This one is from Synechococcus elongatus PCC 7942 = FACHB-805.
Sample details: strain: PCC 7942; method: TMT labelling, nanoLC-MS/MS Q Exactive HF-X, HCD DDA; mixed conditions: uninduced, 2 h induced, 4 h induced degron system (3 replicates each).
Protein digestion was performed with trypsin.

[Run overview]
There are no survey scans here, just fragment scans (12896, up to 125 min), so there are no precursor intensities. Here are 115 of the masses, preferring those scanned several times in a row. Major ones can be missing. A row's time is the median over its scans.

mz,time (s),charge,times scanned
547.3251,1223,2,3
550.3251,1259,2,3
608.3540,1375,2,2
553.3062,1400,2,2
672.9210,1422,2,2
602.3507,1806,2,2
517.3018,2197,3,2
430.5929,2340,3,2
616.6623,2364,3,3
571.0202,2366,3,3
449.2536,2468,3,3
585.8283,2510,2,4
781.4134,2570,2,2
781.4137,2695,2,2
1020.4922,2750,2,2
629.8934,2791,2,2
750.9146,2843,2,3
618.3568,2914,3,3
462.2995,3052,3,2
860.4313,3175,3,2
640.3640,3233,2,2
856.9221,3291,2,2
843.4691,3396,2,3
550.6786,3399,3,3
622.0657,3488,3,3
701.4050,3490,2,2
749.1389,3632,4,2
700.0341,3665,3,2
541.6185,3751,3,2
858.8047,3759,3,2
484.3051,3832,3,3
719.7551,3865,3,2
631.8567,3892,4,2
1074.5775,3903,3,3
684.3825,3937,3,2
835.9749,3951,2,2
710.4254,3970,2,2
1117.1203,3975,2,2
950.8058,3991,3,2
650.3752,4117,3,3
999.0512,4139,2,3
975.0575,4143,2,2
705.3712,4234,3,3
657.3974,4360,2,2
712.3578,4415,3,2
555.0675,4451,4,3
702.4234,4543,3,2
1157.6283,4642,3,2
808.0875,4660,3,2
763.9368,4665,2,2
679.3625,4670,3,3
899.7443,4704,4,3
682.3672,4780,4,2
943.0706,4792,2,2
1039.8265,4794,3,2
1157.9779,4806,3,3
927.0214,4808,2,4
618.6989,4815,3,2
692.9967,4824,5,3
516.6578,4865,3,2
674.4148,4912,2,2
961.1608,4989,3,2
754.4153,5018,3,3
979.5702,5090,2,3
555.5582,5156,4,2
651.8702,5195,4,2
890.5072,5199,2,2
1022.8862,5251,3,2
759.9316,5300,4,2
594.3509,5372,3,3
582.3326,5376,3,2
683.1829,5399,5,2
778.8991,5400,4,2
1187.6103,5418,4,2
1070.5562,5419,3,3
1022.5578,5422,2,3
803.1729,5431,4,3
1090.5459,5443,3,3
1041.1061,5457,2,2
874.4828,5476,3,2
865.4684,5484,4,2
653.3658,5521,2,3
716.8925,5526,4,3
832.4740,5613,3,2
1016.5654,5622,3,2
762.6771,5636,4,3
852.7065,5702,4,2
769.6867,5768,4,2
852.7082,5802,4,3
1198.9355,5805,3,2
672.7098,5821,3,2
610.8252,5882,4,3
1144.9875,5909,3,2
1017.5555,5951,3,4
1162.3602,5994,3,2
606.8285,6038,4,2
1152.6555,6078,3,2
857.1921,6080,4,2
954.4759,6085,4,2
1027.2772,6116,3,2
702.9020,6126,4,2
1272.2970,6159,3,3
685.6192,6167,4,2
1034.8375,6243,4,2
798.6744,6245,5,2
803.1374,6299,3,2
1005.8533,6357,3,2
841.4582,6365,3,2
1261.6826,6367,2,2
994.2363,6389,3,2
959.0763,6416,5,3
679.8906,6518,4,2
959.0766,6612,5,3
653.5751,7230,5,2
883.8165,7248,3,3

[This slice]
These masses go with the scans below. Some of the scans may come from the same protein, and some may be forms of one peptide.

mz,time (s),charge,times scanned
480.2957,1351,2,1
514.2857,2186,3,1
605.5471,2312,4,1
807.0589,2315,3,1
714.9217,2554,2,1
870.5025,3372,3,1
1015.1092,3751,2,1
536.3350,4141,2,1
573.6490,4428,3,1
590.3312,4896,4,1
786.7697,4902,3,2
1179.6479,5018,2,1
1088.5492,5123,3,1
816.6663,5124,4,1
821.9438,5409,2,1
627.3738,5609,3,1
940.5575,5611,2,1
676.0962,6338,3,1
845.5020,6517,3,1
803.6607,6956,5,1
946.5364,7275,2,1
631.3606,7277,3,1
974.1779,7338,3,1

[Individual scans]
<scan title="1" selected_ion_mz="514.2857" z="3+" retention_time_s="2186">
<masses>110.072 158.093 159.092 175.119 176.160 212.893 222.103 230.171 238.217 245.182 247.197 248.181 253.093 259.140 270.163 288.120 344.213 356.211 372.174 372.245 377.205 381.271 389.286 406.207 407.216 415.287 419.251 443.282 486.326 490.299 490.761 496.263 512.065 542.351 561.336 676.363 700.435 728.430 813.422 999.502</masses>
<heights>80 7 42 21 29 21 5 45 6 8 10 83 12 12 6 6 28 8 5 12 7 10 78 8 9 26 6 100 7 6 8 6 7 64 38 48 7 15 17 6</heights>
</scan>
Matched peaks:
ion	m/z
b2	443.282
immonium H	110.072
b3	542.351
y6	676.363
whole tag	230.171
immonium W	159.092
y5	561.336
b1	344.213
a2	415.287
y1	175.119
y7	813.422
b4	728.430
y2-17	259.140
internal HD	253.093
y7^2	407.216
b6^2	490.761
y1-17	158.093
a4	700.435
y4	490.299
internal DAT	288.120
y8	999.502
Best match: (tmt)-NVVWHDATITR, 0.99
Source protein: Adenylyl-sulfate kinase (cysC, Q31PQ0)

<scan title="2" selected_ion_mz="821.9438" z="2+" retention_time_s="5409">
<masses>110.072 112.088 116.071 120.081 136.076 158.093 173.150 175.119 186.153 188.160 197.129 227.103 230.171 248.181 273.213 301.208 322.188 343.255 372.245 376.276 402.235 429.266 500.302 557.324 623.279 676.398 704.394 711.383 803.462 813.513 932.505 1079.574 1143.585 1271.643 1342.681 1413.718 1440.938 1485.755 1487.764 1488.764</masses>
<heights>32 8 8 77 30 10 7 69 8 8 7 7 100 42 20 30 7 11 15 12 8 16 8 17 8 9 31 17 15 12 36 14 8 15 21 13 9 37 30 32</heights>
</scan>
Matched peaks:
ion	m/z
whole tag	230.171
immonium F	120.081
y1	175.119
b8	932.505
b6	704.394
b1	301.208
y12	1342.681
a1	273.213
y5	711.383
b5	557.324
b3	429.266
y11	1271.643
b7	803.462
b2	372.245
b9	1079.574
y1-17	158.093
a6	676.398
b4	500.302
y9	1143.585
immonium R-17	112.088
Best match: (tmt)-AAGAGFVEFFLER, 0.99
Source protein: Uncharacterized protein (Synpcc7942_1127, Q31P62)

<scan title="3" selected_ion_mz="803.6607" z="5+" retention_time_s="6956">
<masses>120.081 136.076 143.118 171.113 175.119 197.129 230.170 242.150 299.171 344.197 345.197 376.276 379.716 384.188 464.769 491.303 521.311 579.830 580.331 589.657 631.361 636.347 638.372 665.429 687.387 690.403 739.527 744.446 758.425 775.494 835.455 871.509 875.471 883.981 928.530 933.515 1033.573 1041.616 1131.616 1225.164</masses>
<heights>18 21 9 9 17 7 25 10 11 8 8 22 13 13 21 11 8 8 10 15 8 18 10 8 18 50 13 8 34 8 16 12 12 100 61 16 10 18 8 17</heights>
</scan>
Matched peaks:
ion	m/z
y15^2	883.981
b7	928.530
b5	758.425
whole tag	230.170
immonium Y	136.076
y5	636.347
b8	1041.616
b4	687.387
y1	175.119
y22^2	1225.164
y14^2	835.455
y16^2	933.515
y15^3	589.657
internal PSAQ	384.188
b6	871.509
y15-17^2	875.471
internal GLQ	299.171
y18^2	1033.573
internal LQ	242.150
internal LG	171.113
internal LG-28	143.118
internal PPVNL	521.311
internal VP	197.129
Best match: (tmt)-SLEQALGILGLQLPSAQSLVPPVNLEPLRDYGQLR, 0.90
Source protein: Uncharacterized protein (Synpcc7942_1127, Q31P62)

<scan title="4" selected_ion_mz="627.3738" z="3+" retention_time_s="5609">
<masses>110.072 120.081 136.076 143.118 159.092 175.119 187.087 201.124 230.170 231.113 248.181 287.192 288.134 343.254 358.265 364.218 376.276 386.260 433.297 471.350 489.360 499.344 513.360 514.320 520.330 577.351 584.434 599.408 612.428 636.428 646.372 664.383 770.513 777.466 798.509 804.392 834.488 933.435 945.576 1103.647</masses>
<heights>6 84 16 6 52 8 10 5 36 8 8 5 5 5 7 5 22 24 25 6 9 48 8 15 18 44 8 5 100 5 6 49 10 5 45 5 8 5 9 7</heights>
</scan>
Matched peaks:
ion	m/z
b4	612.428
immonium F	120.081
immonium W	159.092
y5	664.383
b3	499.344
b5	798.509
y4	577.351
whole tag	230.170
y2	433.297
b2	386.260
y1	376.276
y3	520.330
a5	770.513
b6	945.576
y7	834.488
a4	584.434
a2	358.265
b8	1103.647
y5-18	646.372
a3	471.350
b1	287.192
internal LS	201.124
y6	777.466
Best match: (tmt)-GVILWFTGLSGSGK(tmt), 0.99
Source protein: Adenylyl-sulfate kinase (cysC, Q31PQ0)

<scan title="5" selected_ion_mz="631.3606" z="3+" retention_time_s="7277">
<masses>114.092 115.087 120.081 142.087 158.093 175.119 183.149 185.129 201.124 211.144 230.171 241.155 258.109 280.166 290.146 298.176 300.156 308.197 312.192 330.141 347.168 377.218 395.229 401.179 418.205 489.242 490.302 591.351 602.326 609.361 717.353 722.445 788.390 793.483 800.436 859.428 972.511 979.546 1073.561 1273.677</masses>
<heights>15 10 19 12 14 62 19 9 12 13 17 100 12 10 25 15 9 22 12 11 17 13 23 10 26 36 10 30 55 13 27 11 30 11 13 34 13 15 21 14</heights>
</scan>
Matched peaks:
ion	m/z
b2	241.155
y1	175.119
y6	602.326
y5	489.242
y9	859.428
y8	788.390
y7	717.353
y4	418.205
y2	290.146
internal PPLS	395.229
internal PPL	308.197
y11	1073.561
internal PL-28	183.149
y3	347.168
a1	114.092
internal PLS	298.176
y1-17	158.093
y13	1273.677
internal PL	211.144
internal PPLSLT	609.361
y10	972.511
internal LS	201.124
b3	312.192
b1	142.087
internal AAD	258.109
y3-17	330.141
internal PLS-18	280.166
y4-17	401.179
internal ADL	300.156
internal LA	185.129
Best match: (ac)-VVAPPLSLTLAADLAAGDR, 0.90
Source protein: Uncharacterized protein (Synpcc7942_1127, Q31P62)

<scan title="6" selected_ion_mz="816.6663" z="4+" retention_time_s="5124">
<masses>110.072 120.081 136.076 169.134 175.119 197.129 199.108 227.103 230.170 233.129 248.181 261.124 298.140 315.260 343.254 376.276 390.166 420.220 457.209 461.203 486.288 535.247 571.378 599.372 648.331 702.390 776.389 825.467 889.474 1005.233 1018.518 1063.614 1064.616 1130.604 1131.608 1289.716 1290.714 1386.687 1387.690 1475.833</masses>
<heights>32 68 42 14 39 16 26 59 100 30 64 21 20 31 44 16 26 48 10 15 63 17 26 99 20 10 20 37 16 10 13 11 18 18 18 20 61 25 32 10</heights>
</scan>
Matched peaks:
ion	m/z
whole tag	230.170
b4	599.372
immonium F	120.081
b3	486.288
internal PE	227.103
y4	420.220
immonium Y	136.076
y1	175.119
b6	825.467
y13 isotope	1387.690
internal PY-28	233.129
a4	571.378
internal PYE	390.166
internal PE-28	199.108
y13	1386.687
internal PY	261.124
y7	776.389
internal EAP	298.140
y6	648.331
b9 isotope	1131.608
b9	1130.604
y5	535.247
y8	889.474
internal PYEA	461.203
y9	1018.518
Best match: (tmt)-AGQIPEFTGISSPYEAPEAAELQIDTGSR, 0.90
Source protein: Adenylyl-sulfate kinase (cysC, Q31PQ0)

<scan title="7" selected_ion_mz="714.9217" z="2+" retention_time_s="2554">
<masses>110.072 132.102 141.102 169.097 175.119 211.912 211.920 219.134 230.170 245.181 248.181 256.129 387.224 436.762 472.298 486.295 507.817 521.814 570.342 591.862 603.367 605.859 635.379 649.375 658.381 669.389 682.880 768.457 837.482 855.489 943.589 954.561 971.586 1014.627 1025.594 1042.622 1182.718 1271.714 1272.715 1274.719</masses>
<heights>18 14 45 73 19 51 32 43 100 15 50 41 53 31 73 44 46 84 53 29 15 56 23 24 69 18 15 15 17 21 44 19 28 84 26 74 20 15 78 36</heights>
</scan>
Matched peaks:
ion	m/z
whole tag	230.170
b9^2	521.814
a9	1014.627
b9	1042.622
b11^2	605.859
y4	387.224
b10^2	570.342
a8	943.589
b8^2	486.295
y2	219.134
internal PAS	256.129
b7^2	436.762
b8	971.586
b9-17	1025.594
b12^2	649.375
b7-17	855.489
b8-17	954.561
b5-17	669.389
b6-17	768.457
y1	132.102
Best match: (tmt)-SGGRVVSVAPASL, 0.99
Source protein: Phycobilisome rod linker polypeptide (Synpcc7942_1050, Q31PD9)

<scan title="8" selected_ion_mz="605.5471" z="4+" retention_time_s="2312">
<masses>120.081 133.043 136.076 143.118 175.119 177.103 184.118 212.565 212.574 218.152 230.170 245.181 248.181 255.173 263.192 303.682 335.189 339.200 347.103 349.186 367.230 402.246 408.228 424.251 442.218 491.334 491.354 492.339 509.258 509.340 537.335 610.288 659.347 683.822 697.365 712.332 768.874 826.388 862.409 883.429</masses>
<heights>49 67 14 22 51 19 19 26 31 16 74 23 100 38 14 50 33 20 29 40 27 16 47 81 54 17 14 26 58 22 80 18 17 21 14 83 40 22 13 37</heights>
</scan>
Matched peaks:
ion	m/z
y12^2	712.332
b2	424.251
b3	537.335
whole tag	230.170
immonium C(cam)	133.043
y8^2	509.258
b6^2	442.218
y1	175.119
immonium F	120.081
y6^2	408.228
b4^2	349.186
y13^2	768.874
b6	883.429
internal C(cam)AD	347.103
b1	367.230
y14^2	826.388
a3	509.340
y11^2	683.822
b1^2	184.118
y10^2	610.288
y5	659.347
y3	402.246
b4	697.365
Best match: (tmt)-HGLC(cam)ADLGFSDSDRQENIR, 0.99
Source protein: Adenylyl-sulfate kinase (cysC, Q31PQ0)

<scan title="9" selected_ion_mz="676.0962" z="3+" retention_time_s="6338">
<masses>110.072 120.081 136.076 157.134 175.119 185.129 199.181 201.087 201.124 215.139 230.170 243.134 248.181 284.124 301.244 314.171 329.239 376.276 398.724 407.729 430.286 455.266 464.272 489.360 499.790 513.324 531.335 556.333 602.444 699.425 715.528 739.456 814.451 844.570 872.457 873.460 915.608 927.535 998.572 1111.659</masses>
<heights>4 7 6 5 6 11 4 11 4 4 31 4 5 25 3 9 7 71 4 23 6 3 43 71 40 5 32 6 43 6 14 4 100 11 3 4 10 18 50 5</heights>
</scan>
Matched peaks:
ion	m/z
b6	814.451
y1	376.276
y2	489.360
b8	998.572
y3	602.444
b3	531.335
whole tag	230.170
internal PAD	284.124
b7	927.535
y4	715.528
internal AE	201.087
internal LA	185.129
y5	844.570
y6	915.608
internal IAE	314.171
b1	329.239
b5	699.425
b2	430.286
internal LA-28	157.134
b3-18	513.324
b9	1111.659
internal EL-28	215.139
internal EL	243.134
a1	301.244
Best match: (tmt)-VTTPADLAIAELILK(tmt), 0.90
Source protein: 2-C-methyl-D-erythritol 4-phosphate cytidylyltransferase (ispD, Q31QF6)

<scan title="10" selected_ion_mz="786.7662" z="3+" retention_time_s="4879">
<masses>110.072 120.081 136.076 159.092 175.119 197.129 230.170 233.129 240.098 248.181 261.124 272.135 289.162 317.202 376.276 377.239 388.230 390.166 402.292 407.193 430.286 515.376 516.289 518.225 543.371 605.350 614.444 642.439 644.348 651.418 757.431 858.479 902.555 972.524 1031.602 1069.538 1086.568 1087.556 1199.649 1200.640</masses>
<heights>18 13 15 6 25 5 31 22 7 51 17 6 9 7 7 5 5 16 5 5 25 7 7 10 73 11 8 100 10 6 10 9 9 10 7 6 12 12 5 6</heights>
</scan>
Matched peaks:
ion	m/z
b4	642.439
b3	543.371
whole tag	230.170
b2	430.286
y1	175.119
internal PY-28	233.129
internal PY	261.124
internal PYE	390.166
immonium Y	136.076
y9	1086.568
internal PYEQ	518.225
y6	757.431
y8	972.524
y5	644.348
y2	289.162
y7	858.479
b6	902.555
a4	614.444
a3	515.376
y4	516.289
b1	317.202
b7	1031.602
y2-17	272.135
y9-17	1069.538
y3	388.230
y10	1199.649
internal VP	197.129
a2	402.292
Best match: (tmt)-SLLVPYEQLNNTLQQVNR, 0.99
Source protein: Phycobilisome rod linker polypeptide (Synpcc7942_1050, Q31PD9)

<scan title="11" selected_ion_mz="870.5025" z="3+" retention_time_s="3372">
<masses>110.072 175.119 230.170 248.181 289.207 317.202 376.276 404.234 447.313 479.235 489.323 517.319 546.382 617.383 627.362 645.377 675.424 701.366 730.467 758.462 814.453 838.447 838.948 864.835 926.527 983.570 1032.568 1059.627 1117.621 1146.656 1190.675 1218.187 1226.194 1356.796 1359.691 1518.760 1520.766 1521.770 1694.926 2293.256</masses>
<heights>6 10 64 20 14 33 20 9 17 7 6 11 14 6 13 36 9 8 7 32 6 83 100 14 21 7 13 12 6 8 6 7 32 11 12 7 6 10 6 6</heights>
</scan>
Matched peaks:
ion	m/z
whole tag	230.170
b4	645.377
b1	317.202
b5	758.462
y15^2	926.527
y1	376.276
y2	447.313
precursor-17^3	864.835
y3	546.382
a1	289.207
b9^2	627.362
b17^2	1032.568
y8	1059.627
b3	517.319
y11	1356.796
b2	404.234
y4	675.424
y9	1146.656
b7	983.570
a5	730.467
a3	489.323
b19^2	1117.621
a4	617.383
Best match: (tmt)-SSLQLPQNRPISPSSIEVAK(tmt), 0.99
Source protein: Uncharacterized protein (Synpcc7942_1674, Q31ML5)

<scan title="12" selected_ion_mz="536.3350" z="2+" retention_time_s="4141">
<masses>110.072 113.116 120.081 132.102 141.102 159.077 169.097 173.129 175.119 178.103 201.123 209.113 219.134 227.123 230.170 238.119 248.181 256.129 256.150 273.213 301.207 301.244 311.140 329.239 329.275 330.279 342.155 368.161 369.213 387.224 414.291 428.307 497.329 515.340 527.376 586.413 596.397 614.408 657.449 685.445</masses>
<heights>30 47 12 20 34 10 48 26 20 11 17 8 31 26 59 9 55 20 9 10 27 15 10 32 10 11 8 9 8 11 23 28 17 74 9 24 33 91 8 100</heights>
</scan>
Against scan 7, this peptide measures about 357.17 Da lighter. The peaks in common include scan 7's y1, y2 and y4. Moved by the same mass: scan 7's b8 to 614.408 (b4 here), b9 to 685.445 (b5 here).
Matched peaks:
ion	m/z
b5	685.445
b4	614.408
b3	515.340
whole tag	230.170
internal AP	169.097
internal AP-28	141.102
b4-18	596.397
b1	329.239
y2	219.134
b2	428.307
a4	586.413
y1	132.102
internal PAS	256.129
b3-18	497.329
y2-18	201.123
a1	301.244
y4	387.224
internal AS	159.077
internal PAS-18	238.119
a5	657.449
y4-18	369.213
Best match: (tmt)-VVSVAPASL, 0.99
Source protein: Phycobilisome rod linker polypeptide (Synpcc7942_1050, Q31PD9)

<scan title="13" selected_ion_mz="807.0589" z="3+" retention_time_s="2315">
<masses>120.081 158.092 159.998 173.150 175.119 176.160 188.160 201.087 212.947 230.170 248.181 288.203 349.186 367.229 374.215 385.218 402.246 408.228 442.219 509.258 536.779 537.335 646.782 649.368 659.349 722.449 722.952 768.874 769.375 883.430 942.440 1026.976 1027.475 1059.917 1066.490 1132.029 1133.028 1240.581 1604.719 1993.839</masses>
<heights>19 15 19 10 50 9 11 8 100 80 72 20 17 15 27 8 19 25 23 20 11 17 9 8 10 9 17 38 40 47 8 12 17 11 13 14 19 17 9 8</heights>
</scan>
The same neutral mass as scan 8, in a different charge state and at about the same time. Shared peaks include scan 8's b6, b6^2, y1, y3, y5, y6^2, y8^2 and y13^2.
Matched peaks:
ion	m/z
whole tag	230.170
y1	175.119
b6	883.430
y13^2 isotope	769.375
y13^2	768.874
y6^2	408.228
b6^2	442.219
y2	288.203
y8^2	509.258
y3	402.246
immonium F	120.081
b4^2	349.186
y18^2 isotope	1027.475
b3	537.335
y1-17	158.092
b1	367.229
b17^2	1066.490
y18^2	1026.976
y5	659.349
b13	1604.719
y3-17	385.218
Best match: (tmt)-HGLC(cam)ADLGFSDSDRQENIR, 0.99
Source protein: Adenylyl-sulfate kinase (cysC, Q31PQ0)

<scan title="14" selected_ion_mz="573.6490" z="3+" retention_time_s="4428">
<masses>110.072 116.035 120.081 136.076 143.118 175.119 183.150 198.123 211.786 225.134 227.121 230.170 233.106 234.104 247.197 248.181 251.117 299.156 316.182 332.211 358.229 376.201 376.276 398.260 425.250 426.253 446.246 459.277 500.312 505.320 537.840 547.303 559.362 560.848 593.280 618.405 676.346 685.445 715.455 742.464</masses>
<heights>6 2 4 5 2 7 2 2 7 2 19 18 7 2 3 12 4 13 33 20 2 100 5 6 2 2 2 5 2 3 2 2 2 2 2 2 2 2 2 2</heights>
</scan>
Matched peaks:
ion	m/z
whole tag	230.170
y1	175.119
b3	459.277
y4	547.303
b2	358.229
b6	742.464
b5	685.445
y5	676.346
Best match: (tmt)-GATLIGEATEIMQR, 0.90
Source protein: Uncharacterized protein (Synpcc7942_1127, Q31P62)

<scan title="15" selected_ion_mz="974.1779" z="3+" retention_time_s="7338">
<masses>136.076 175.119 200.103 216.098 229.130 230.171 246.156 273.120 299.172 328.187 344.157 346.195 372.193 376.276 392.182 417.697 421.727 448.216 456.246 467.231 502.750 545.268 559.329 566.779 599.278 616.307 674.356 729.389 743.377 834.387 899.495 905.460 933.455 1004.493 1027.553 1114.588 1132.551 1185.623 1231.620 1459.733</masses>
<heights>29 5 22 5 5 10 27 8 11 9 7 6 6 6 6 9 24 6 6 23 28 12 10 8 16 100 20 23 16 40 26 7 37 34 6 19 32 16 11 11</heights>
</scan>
Matched peaks:
ion	m/z
y6	616.307
b5	834.387
b6	933.455
b7	1004.493
b8	1132.551
immonium Y	136.076
y2	246.156
y9	899.495
y7	729.389
internal AQ	200.103
b4	674.356
y11	1114.588
y6-17	599.278
y12	1185.623
b9	1231.620
internal VAQ	299.172
b11	1459.733
whole tag	230.171
b3	559.329
internal VLD	328.187
internal SQG	273.120
a6	905.460
y3-17	344.157
y10	1027.553
y4	448.216
internal LDY	392.182
internal QVLD	456.246
y2-17	229.130
y4-17^2	216.098
Best match: (tmt)-SLEDC(cam)VAQVLDYLASQGIIPASDRA, 0.90
Source protein: Adenylyl-sulfate kinase (cysC, Q31PQ0)

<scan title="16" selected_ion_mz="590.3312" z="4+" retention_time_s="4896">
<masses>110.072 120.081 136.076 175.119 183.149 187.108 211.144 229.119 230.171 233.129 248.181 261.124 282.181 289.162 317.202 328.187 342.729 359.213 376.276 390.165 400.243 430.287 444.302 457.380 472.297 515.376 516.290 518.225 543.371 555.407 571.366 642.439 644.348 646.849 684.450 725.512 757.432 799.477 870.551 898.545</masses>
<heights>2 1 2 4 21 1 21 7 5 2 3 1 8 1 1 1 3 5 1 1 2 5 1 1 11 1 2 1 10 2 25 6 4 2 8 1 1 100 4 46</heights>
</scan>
The same neutral mass as scan 10, in a different charge state and at about the same time. The peaks in common include that scan's b2, b3, b4, y1, y2, y4, y5 and y6.
Matched peaks:
ion	m/z
b3	543.371
b4	642.439
whole tag	230.171
b2	430.287
y1	175.119
y5	644.348
immonium Y	136.076
y4	516.290
a3	515.376
b1	317.202
y2	289.162
y6	757.432
Best match: (tmt)-SLLVPYEQLNNTLQQVNR, 0.90
Source protein: Phycobilisome rod linker polypeptide (Synpcc7942_1050, Q31PD9)

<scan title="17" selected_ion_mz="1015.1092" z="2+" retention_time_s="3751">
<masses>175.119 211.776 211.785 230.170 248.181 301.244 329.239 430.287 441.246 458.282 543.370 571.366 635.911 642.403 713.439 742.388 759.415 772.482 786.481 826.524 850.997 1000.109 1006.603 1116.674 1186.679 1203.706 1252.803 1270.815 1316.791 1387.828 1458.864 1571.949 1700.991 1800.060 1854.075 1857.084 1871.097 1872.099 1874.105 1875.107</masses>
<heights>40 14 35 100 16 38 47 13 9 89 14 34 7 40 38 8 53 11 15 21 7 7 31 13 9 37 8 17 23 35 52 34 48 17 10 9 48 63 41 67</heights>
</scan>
Matched peaks:
ion	m/z
whole tag	230.170
b2	458.282
y7	759.415
y12	1458.864
y14	1700.991
b1	329.239
y1	175.119
b4	642.403
b5	713.439
a1	301.244
y9	1203.706
y11	1387.828
b3	571.366
b11	1571.949
precursor-17^2	1006.603
y10	1316.791
b6	826.524
b8	1270.815
b11^2	786.481
a3	543.370
y8	1116.674
a2	430.287
y9-17	1186.679
y4-17	441.246
y7-17	742.388
b8-18	1252.803
y14^2	850.997
b8^2	635.911
Best match: (tmt)-VEIAAISK(tmt)PGFPSVR, 0.99
Source protein: Phycobilisome rod linker polypeptide (Synpcc7942_1050, Q31PD9)

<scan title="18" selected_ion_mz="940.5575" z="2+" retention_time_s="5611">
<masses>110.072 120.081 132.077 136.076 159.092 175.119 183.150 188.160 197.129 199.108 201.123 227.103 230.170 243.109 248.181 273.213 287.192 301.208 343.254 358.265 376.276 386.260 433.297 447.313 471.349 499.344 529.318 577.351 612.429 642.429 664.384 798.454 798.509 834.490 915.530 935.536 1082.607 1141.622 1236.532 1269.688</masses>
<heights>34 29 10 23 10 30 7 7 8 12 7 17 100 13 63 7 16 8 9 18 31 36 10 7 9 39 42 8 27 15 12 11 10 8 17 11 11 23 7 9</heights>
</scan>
The same neutral mass as scan 4, at another charge and at about the same time. Shared peaks include that scan's b3, b4, b5, y1, y2, y4, y5 and y7.
Matched peaks:
ion	m/z
whole tag	230.170
b3	499.344
b2	386.260
y1	376.276
immonium F	120.081
b4	612.429
a2	358.265
b1	287.192
y5	664.384
y9	1082.607
y8	935.536
b5	798.509
immonium W	159.092
y2	433.297
a3	471.349
y7	834.490
y4	577.351
Best match: (tmt)-GVILWFTGLSGSGK(tmt), 0.99
Source protein: Adenylyl-sulfate kinase (cysC, Q31PQ0)

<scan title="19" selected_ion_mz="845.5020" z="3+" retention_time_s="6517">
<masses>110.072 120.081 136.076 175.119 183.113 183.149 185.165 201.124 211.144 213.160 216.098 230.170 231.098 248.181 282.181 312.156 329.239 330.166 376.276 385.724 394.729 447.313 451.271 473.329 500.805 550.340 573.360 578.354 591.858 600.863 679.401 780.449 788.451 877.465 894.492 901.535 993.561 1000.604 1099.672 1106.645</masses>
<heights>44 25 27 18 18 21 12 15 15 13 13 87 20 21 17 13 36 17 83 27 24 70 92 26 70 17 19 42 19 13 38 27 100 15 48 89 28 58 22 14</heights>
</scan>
Matched peaks:
ion	m/z
b5	788.451
b6	901.535
whole tag	230.170
y1	376.276
y2	447.313
b7	1000.604
y6	894.492
y3	578.354
y4	679.401
b1	329.239
y7	993.561
y5	780.449
immonium F	120.081
b8	1099.672
internal TE	231.098
b3	573.360
internal VT-18	183.113
internal VTE	330.166
internal VT	201.124
y6-17	877.465
y8	1106.645
internal VTE-18	312.156
internal LV	213.160
internal SQ	216.098
internal LV-28	185.165
Best match: (tmt)-VPFSQLVVTEVLVNTTMAK(tmt), 0.90
Source protein: Uncharacterized protein (Synpcc7942_0092, Q31S45)

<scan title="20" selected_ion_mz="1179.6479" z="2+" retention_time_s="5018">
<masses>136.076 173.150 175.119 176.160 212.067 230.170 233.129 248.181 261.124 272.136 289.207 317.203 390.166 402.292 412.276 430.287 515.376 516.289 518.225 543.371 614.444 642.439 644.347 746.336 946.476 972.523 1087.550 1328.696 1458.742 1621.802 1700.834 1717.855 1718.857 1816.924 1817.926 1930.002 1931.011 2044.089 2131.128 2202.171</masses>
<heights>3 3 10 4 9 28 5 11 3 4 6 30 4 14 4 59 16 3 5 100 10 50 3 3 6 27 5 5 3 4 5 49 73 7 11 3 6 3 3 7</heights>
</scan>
The same neutral mass as scan 10, in a different charge state, but 2 min later. The peaks in common include scan 10's b1, b2, b3, b4, y1, y4, y5 and y8.
Matched peaks:
ion	m/z
b3	543.371
b2	430.287
b4	642.439
b1	317.203
whole tag	230.170
y8	972.523
a3	515.376
a2	402.292
y1	175.119
a4	614.444
a1	289.207
internal PY-28	233.129
internal PYEQ	518.225
y2-17	272.136
b2-18	412.276
internal PYE	390.166
internal PY	261.124
y4	516.289
y5	644.347
immonium Y	136.076
Best match: (tmt)-SLLVPYEQLNNTLQQVNR, 0.90
Source protein: Phycobilisome rod linker polypeptide (Synpcc7942_1050, Q31PD9)

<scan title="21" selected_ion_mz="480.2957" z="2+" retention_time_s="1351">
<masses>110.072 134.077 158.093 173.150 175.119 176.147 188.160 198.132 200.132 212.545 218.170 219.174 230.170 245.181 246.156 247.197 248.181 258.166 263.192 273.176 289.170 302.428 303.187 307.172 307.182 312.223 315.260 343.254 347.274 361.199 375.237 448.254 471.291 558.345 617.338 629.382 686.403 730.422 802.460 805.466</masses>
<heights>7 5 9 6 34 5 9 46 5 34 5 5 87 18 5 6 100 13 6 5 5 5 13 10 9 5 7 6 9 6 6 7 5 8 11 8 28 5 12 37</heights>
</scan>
Matched peaks:
ion	m/z
whole tag	230.170
y1	175.119
b6	686.403
y7	617.338
y1-17	158.093
b4	558.345
b5	629.382
a1	315.260
b1	343.254
precursor-18^2	471.291
Best match: (tmt)-LASGAGVR, 0.99
Source protein: Uncharacterized protein (Synpcc7942_1127, Q31P62)

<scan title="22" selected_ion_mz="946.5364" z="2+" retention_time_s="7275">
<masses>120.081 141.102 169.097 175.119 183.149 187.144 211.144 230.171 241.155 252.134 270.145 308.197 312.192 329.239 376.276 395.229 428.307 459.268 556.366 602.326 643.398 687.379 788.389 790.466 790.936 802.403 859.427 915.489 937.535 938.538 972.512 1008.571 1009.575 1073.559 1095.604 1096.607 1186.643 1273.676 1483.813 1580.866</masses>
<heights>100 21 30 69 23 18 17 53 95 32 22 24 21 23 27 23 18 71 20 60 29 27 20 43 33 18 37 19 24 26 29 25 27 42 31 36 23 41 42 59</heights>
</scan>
The same neutral mass as scan 5, at another charge and at about the same time. Shared peaks include scan 5's b3, y1, y6, y8, y9, y10, y11 and y13.
Matched peaks:
ion	m/z
b2	241.155
y1	175.119
y6	602.326
y16	1580.866
y11	1073.559
y15	1483.813
y13	1273.676
y9	859.427
y16^2	790.936
internal AP	169.097
y10	972.512
internal PPL	308.197
internal PPLS	395.229
y12	1186.643
internal PL-28	183.149
internal AP-28	141.102
b3	312.192
y8	788.389
internal PL	211.144
Best match: (ac)-VVAPPLSLTLAADLAAGDR, 0.90
Source protein: Uncharacterized protein (Synpcc7942_1127, Q31P62)

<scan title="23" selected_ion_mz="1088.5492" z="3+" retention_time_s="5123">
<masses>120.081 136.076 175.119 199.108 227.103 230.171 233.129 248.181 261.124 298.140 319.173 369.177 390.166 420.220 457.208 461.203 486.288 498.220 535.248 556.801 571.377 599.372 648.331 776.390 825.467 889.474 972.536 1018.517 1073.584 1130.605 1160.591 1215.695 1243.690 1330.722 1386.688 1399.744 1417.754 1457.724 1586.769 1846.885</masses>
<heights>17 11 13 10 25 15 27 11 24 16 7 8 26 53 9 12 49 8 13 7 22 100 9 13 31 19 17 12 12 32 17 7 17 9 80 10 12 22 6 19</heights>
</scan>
Same neutral mass as scan 6, in a different charge state and at about the same time. Shared peaks include that scan's y1, y4, y5, y6, y7, y8, y9 and y13.
Matched peaks:
ion	m/z
b4	599.372
y13	1386.688
y4	420.220
b3	486.288
b9	1130.605
b6	825.467
internal PY-28	233.129
internal PYE	390.166
internal PE	227.103
internal PY	261.124
a4	571.377
y14	1457.724
y17	1846.885
y8	889.474
y11	1160.591
immonium F	120.081
b10	1243.690
b7	972.536
internal EAP	298.140
whole tag	230.171
y5	535.248
y1	175.119
y7	776.390
internal PYEA	461.203
y9	1018.517
b12	1417.754
b8	1073.584
immonium Y	136.076
b12-18	1399.744
internal PE-28	199.108
b11	1330.722
y6	648.331
internal APEA	369.177
internal PEAAE	498.220
y3	319.173
a10	1215.695
y15	1586.769
Best match: (tmt)-AGQIPEFTGISSPYEAPEAAELQIDTGSR, 0.99
Source protein: Adenylyl-sulfate kinase (cysC, Q31PQ0)

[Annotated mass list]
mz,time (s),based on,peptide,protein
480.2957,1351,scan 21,(tmt)-LASGAGVR,Uncharacterized protein (Q31P62)
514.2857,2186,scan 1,(tmt)-NVVWHDATITR,cysC
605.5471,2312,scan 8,(tmt)-HGLC(cam)ADLGFSDSDRQENIR,cysC
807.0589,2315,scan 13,(tmt)-HGLC(cam)ADLGFSDSDRQENIR,cysC
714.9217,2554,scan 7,(tmt)-SGGRVVSVAPASL,Phycobilisome rod linker polypeptide (Q31PD9)
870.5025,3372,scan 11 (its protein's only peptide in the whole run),(tmt)-SSLQLPQNRPISPSSIEVAK(tmt),Uncharacterized protein (Q31ML5) (rests on one peptide)
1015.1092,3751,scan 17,(tmt)-VEIAAISK(tmt)PGFPSVR,Phycobilisome rod linker polypeptide (Q31PD9)
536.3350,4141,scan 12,(tmt)-VVSVAPASL,Phycobilisome rod linker polypeptide (Q31PD9)
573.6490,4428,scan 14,(tmt)-GATLIGEATEIMQR,Uncharacterized protein (Q31P62)
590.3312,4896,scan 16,(tmt)-SLLVPYEQLNNTLQQVNR,Phycobilisome rod linker polypeptide (Q31PD9)
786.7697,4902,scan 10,(tmt)-SLLVPYEQLNNTLQQVNR,Phycobilisome rod linker polypeptide (Q31PD9)
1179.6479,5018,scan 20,(tmt)-SLLVPYEQLNNTLQQVNR,Phycobilisome rod linker polypeptide (Q31PD9)
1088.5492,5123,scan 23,(tmt)-AGQIPEFTGISSPYEAPEAAELQIDTGSR,cysC
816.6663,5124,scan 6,(tmt)-AGQIPEFTGISSPYEAPEAAELQIDTGSR,cysC
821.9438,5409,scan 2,(tmt)-AAGAGFVEFFLER,Uncharacterized protein (Q31P62)
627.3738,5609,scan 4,(tmt)-GVILWFTGLSGSGK(tmt),cysC
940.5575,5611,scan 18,(tmt)-GVILWFTGLSGSGK(tmt),cysC
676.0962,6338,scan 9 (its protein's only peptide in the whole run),(tmt)-VTTPADLAIAELILK(tmt),ispD (rests on one peptide)
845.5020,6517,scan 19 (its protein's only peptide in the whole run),(tmt)-VPFSQLVVTEVLVNTTMAK(tmt),Uncharacterized protein (Q31S45) (rests on one peptide)
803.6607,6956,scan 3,(tmt)-SLEQALGILGLQLPSAQSLVPPVNLEPLRDYGQLR,Uncharacterized protein (Q31P62)
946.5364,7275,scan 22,(ac)-VVAPPLSLTLAADLAAGDR,Uncharacterized protein (Q31P62)
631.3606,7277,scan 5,(ac)-VVAPPLSLTLAADLAAGDR,Uncharacterized protein (Q31P62)
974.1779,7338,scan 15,(tmt)-SLEDC(cam)VAQVLDYLASQGIIPASDRA,cysC

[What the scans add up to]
- Scans 1, 4, 6, 8, 13, 15, 18 and 23: 5 peptides of Adenylyl-sulfate kinase (cysC, Q31PQ0). These scans cover residues 9-19, 30-43, 71-89 and 155-208 of its 208 residues.
- Scans 2, 3, 5, 14, 21 and 22: 5 peptides of Uncharacterized protein (Synpcc7942_1127, Q31P62). These scans cover residues 2-20, 40-52, 72-79, 102-136 and 435-448 of its 489 residues.
- Scans 7, 10, 12, 16, 17 and 20: 4 peptides of Phycobilisome rod linker polypeptide (Synpcc7942_1050, Q31PD9). These scans cover residues 240-254 and 259-289 of its 289 residues.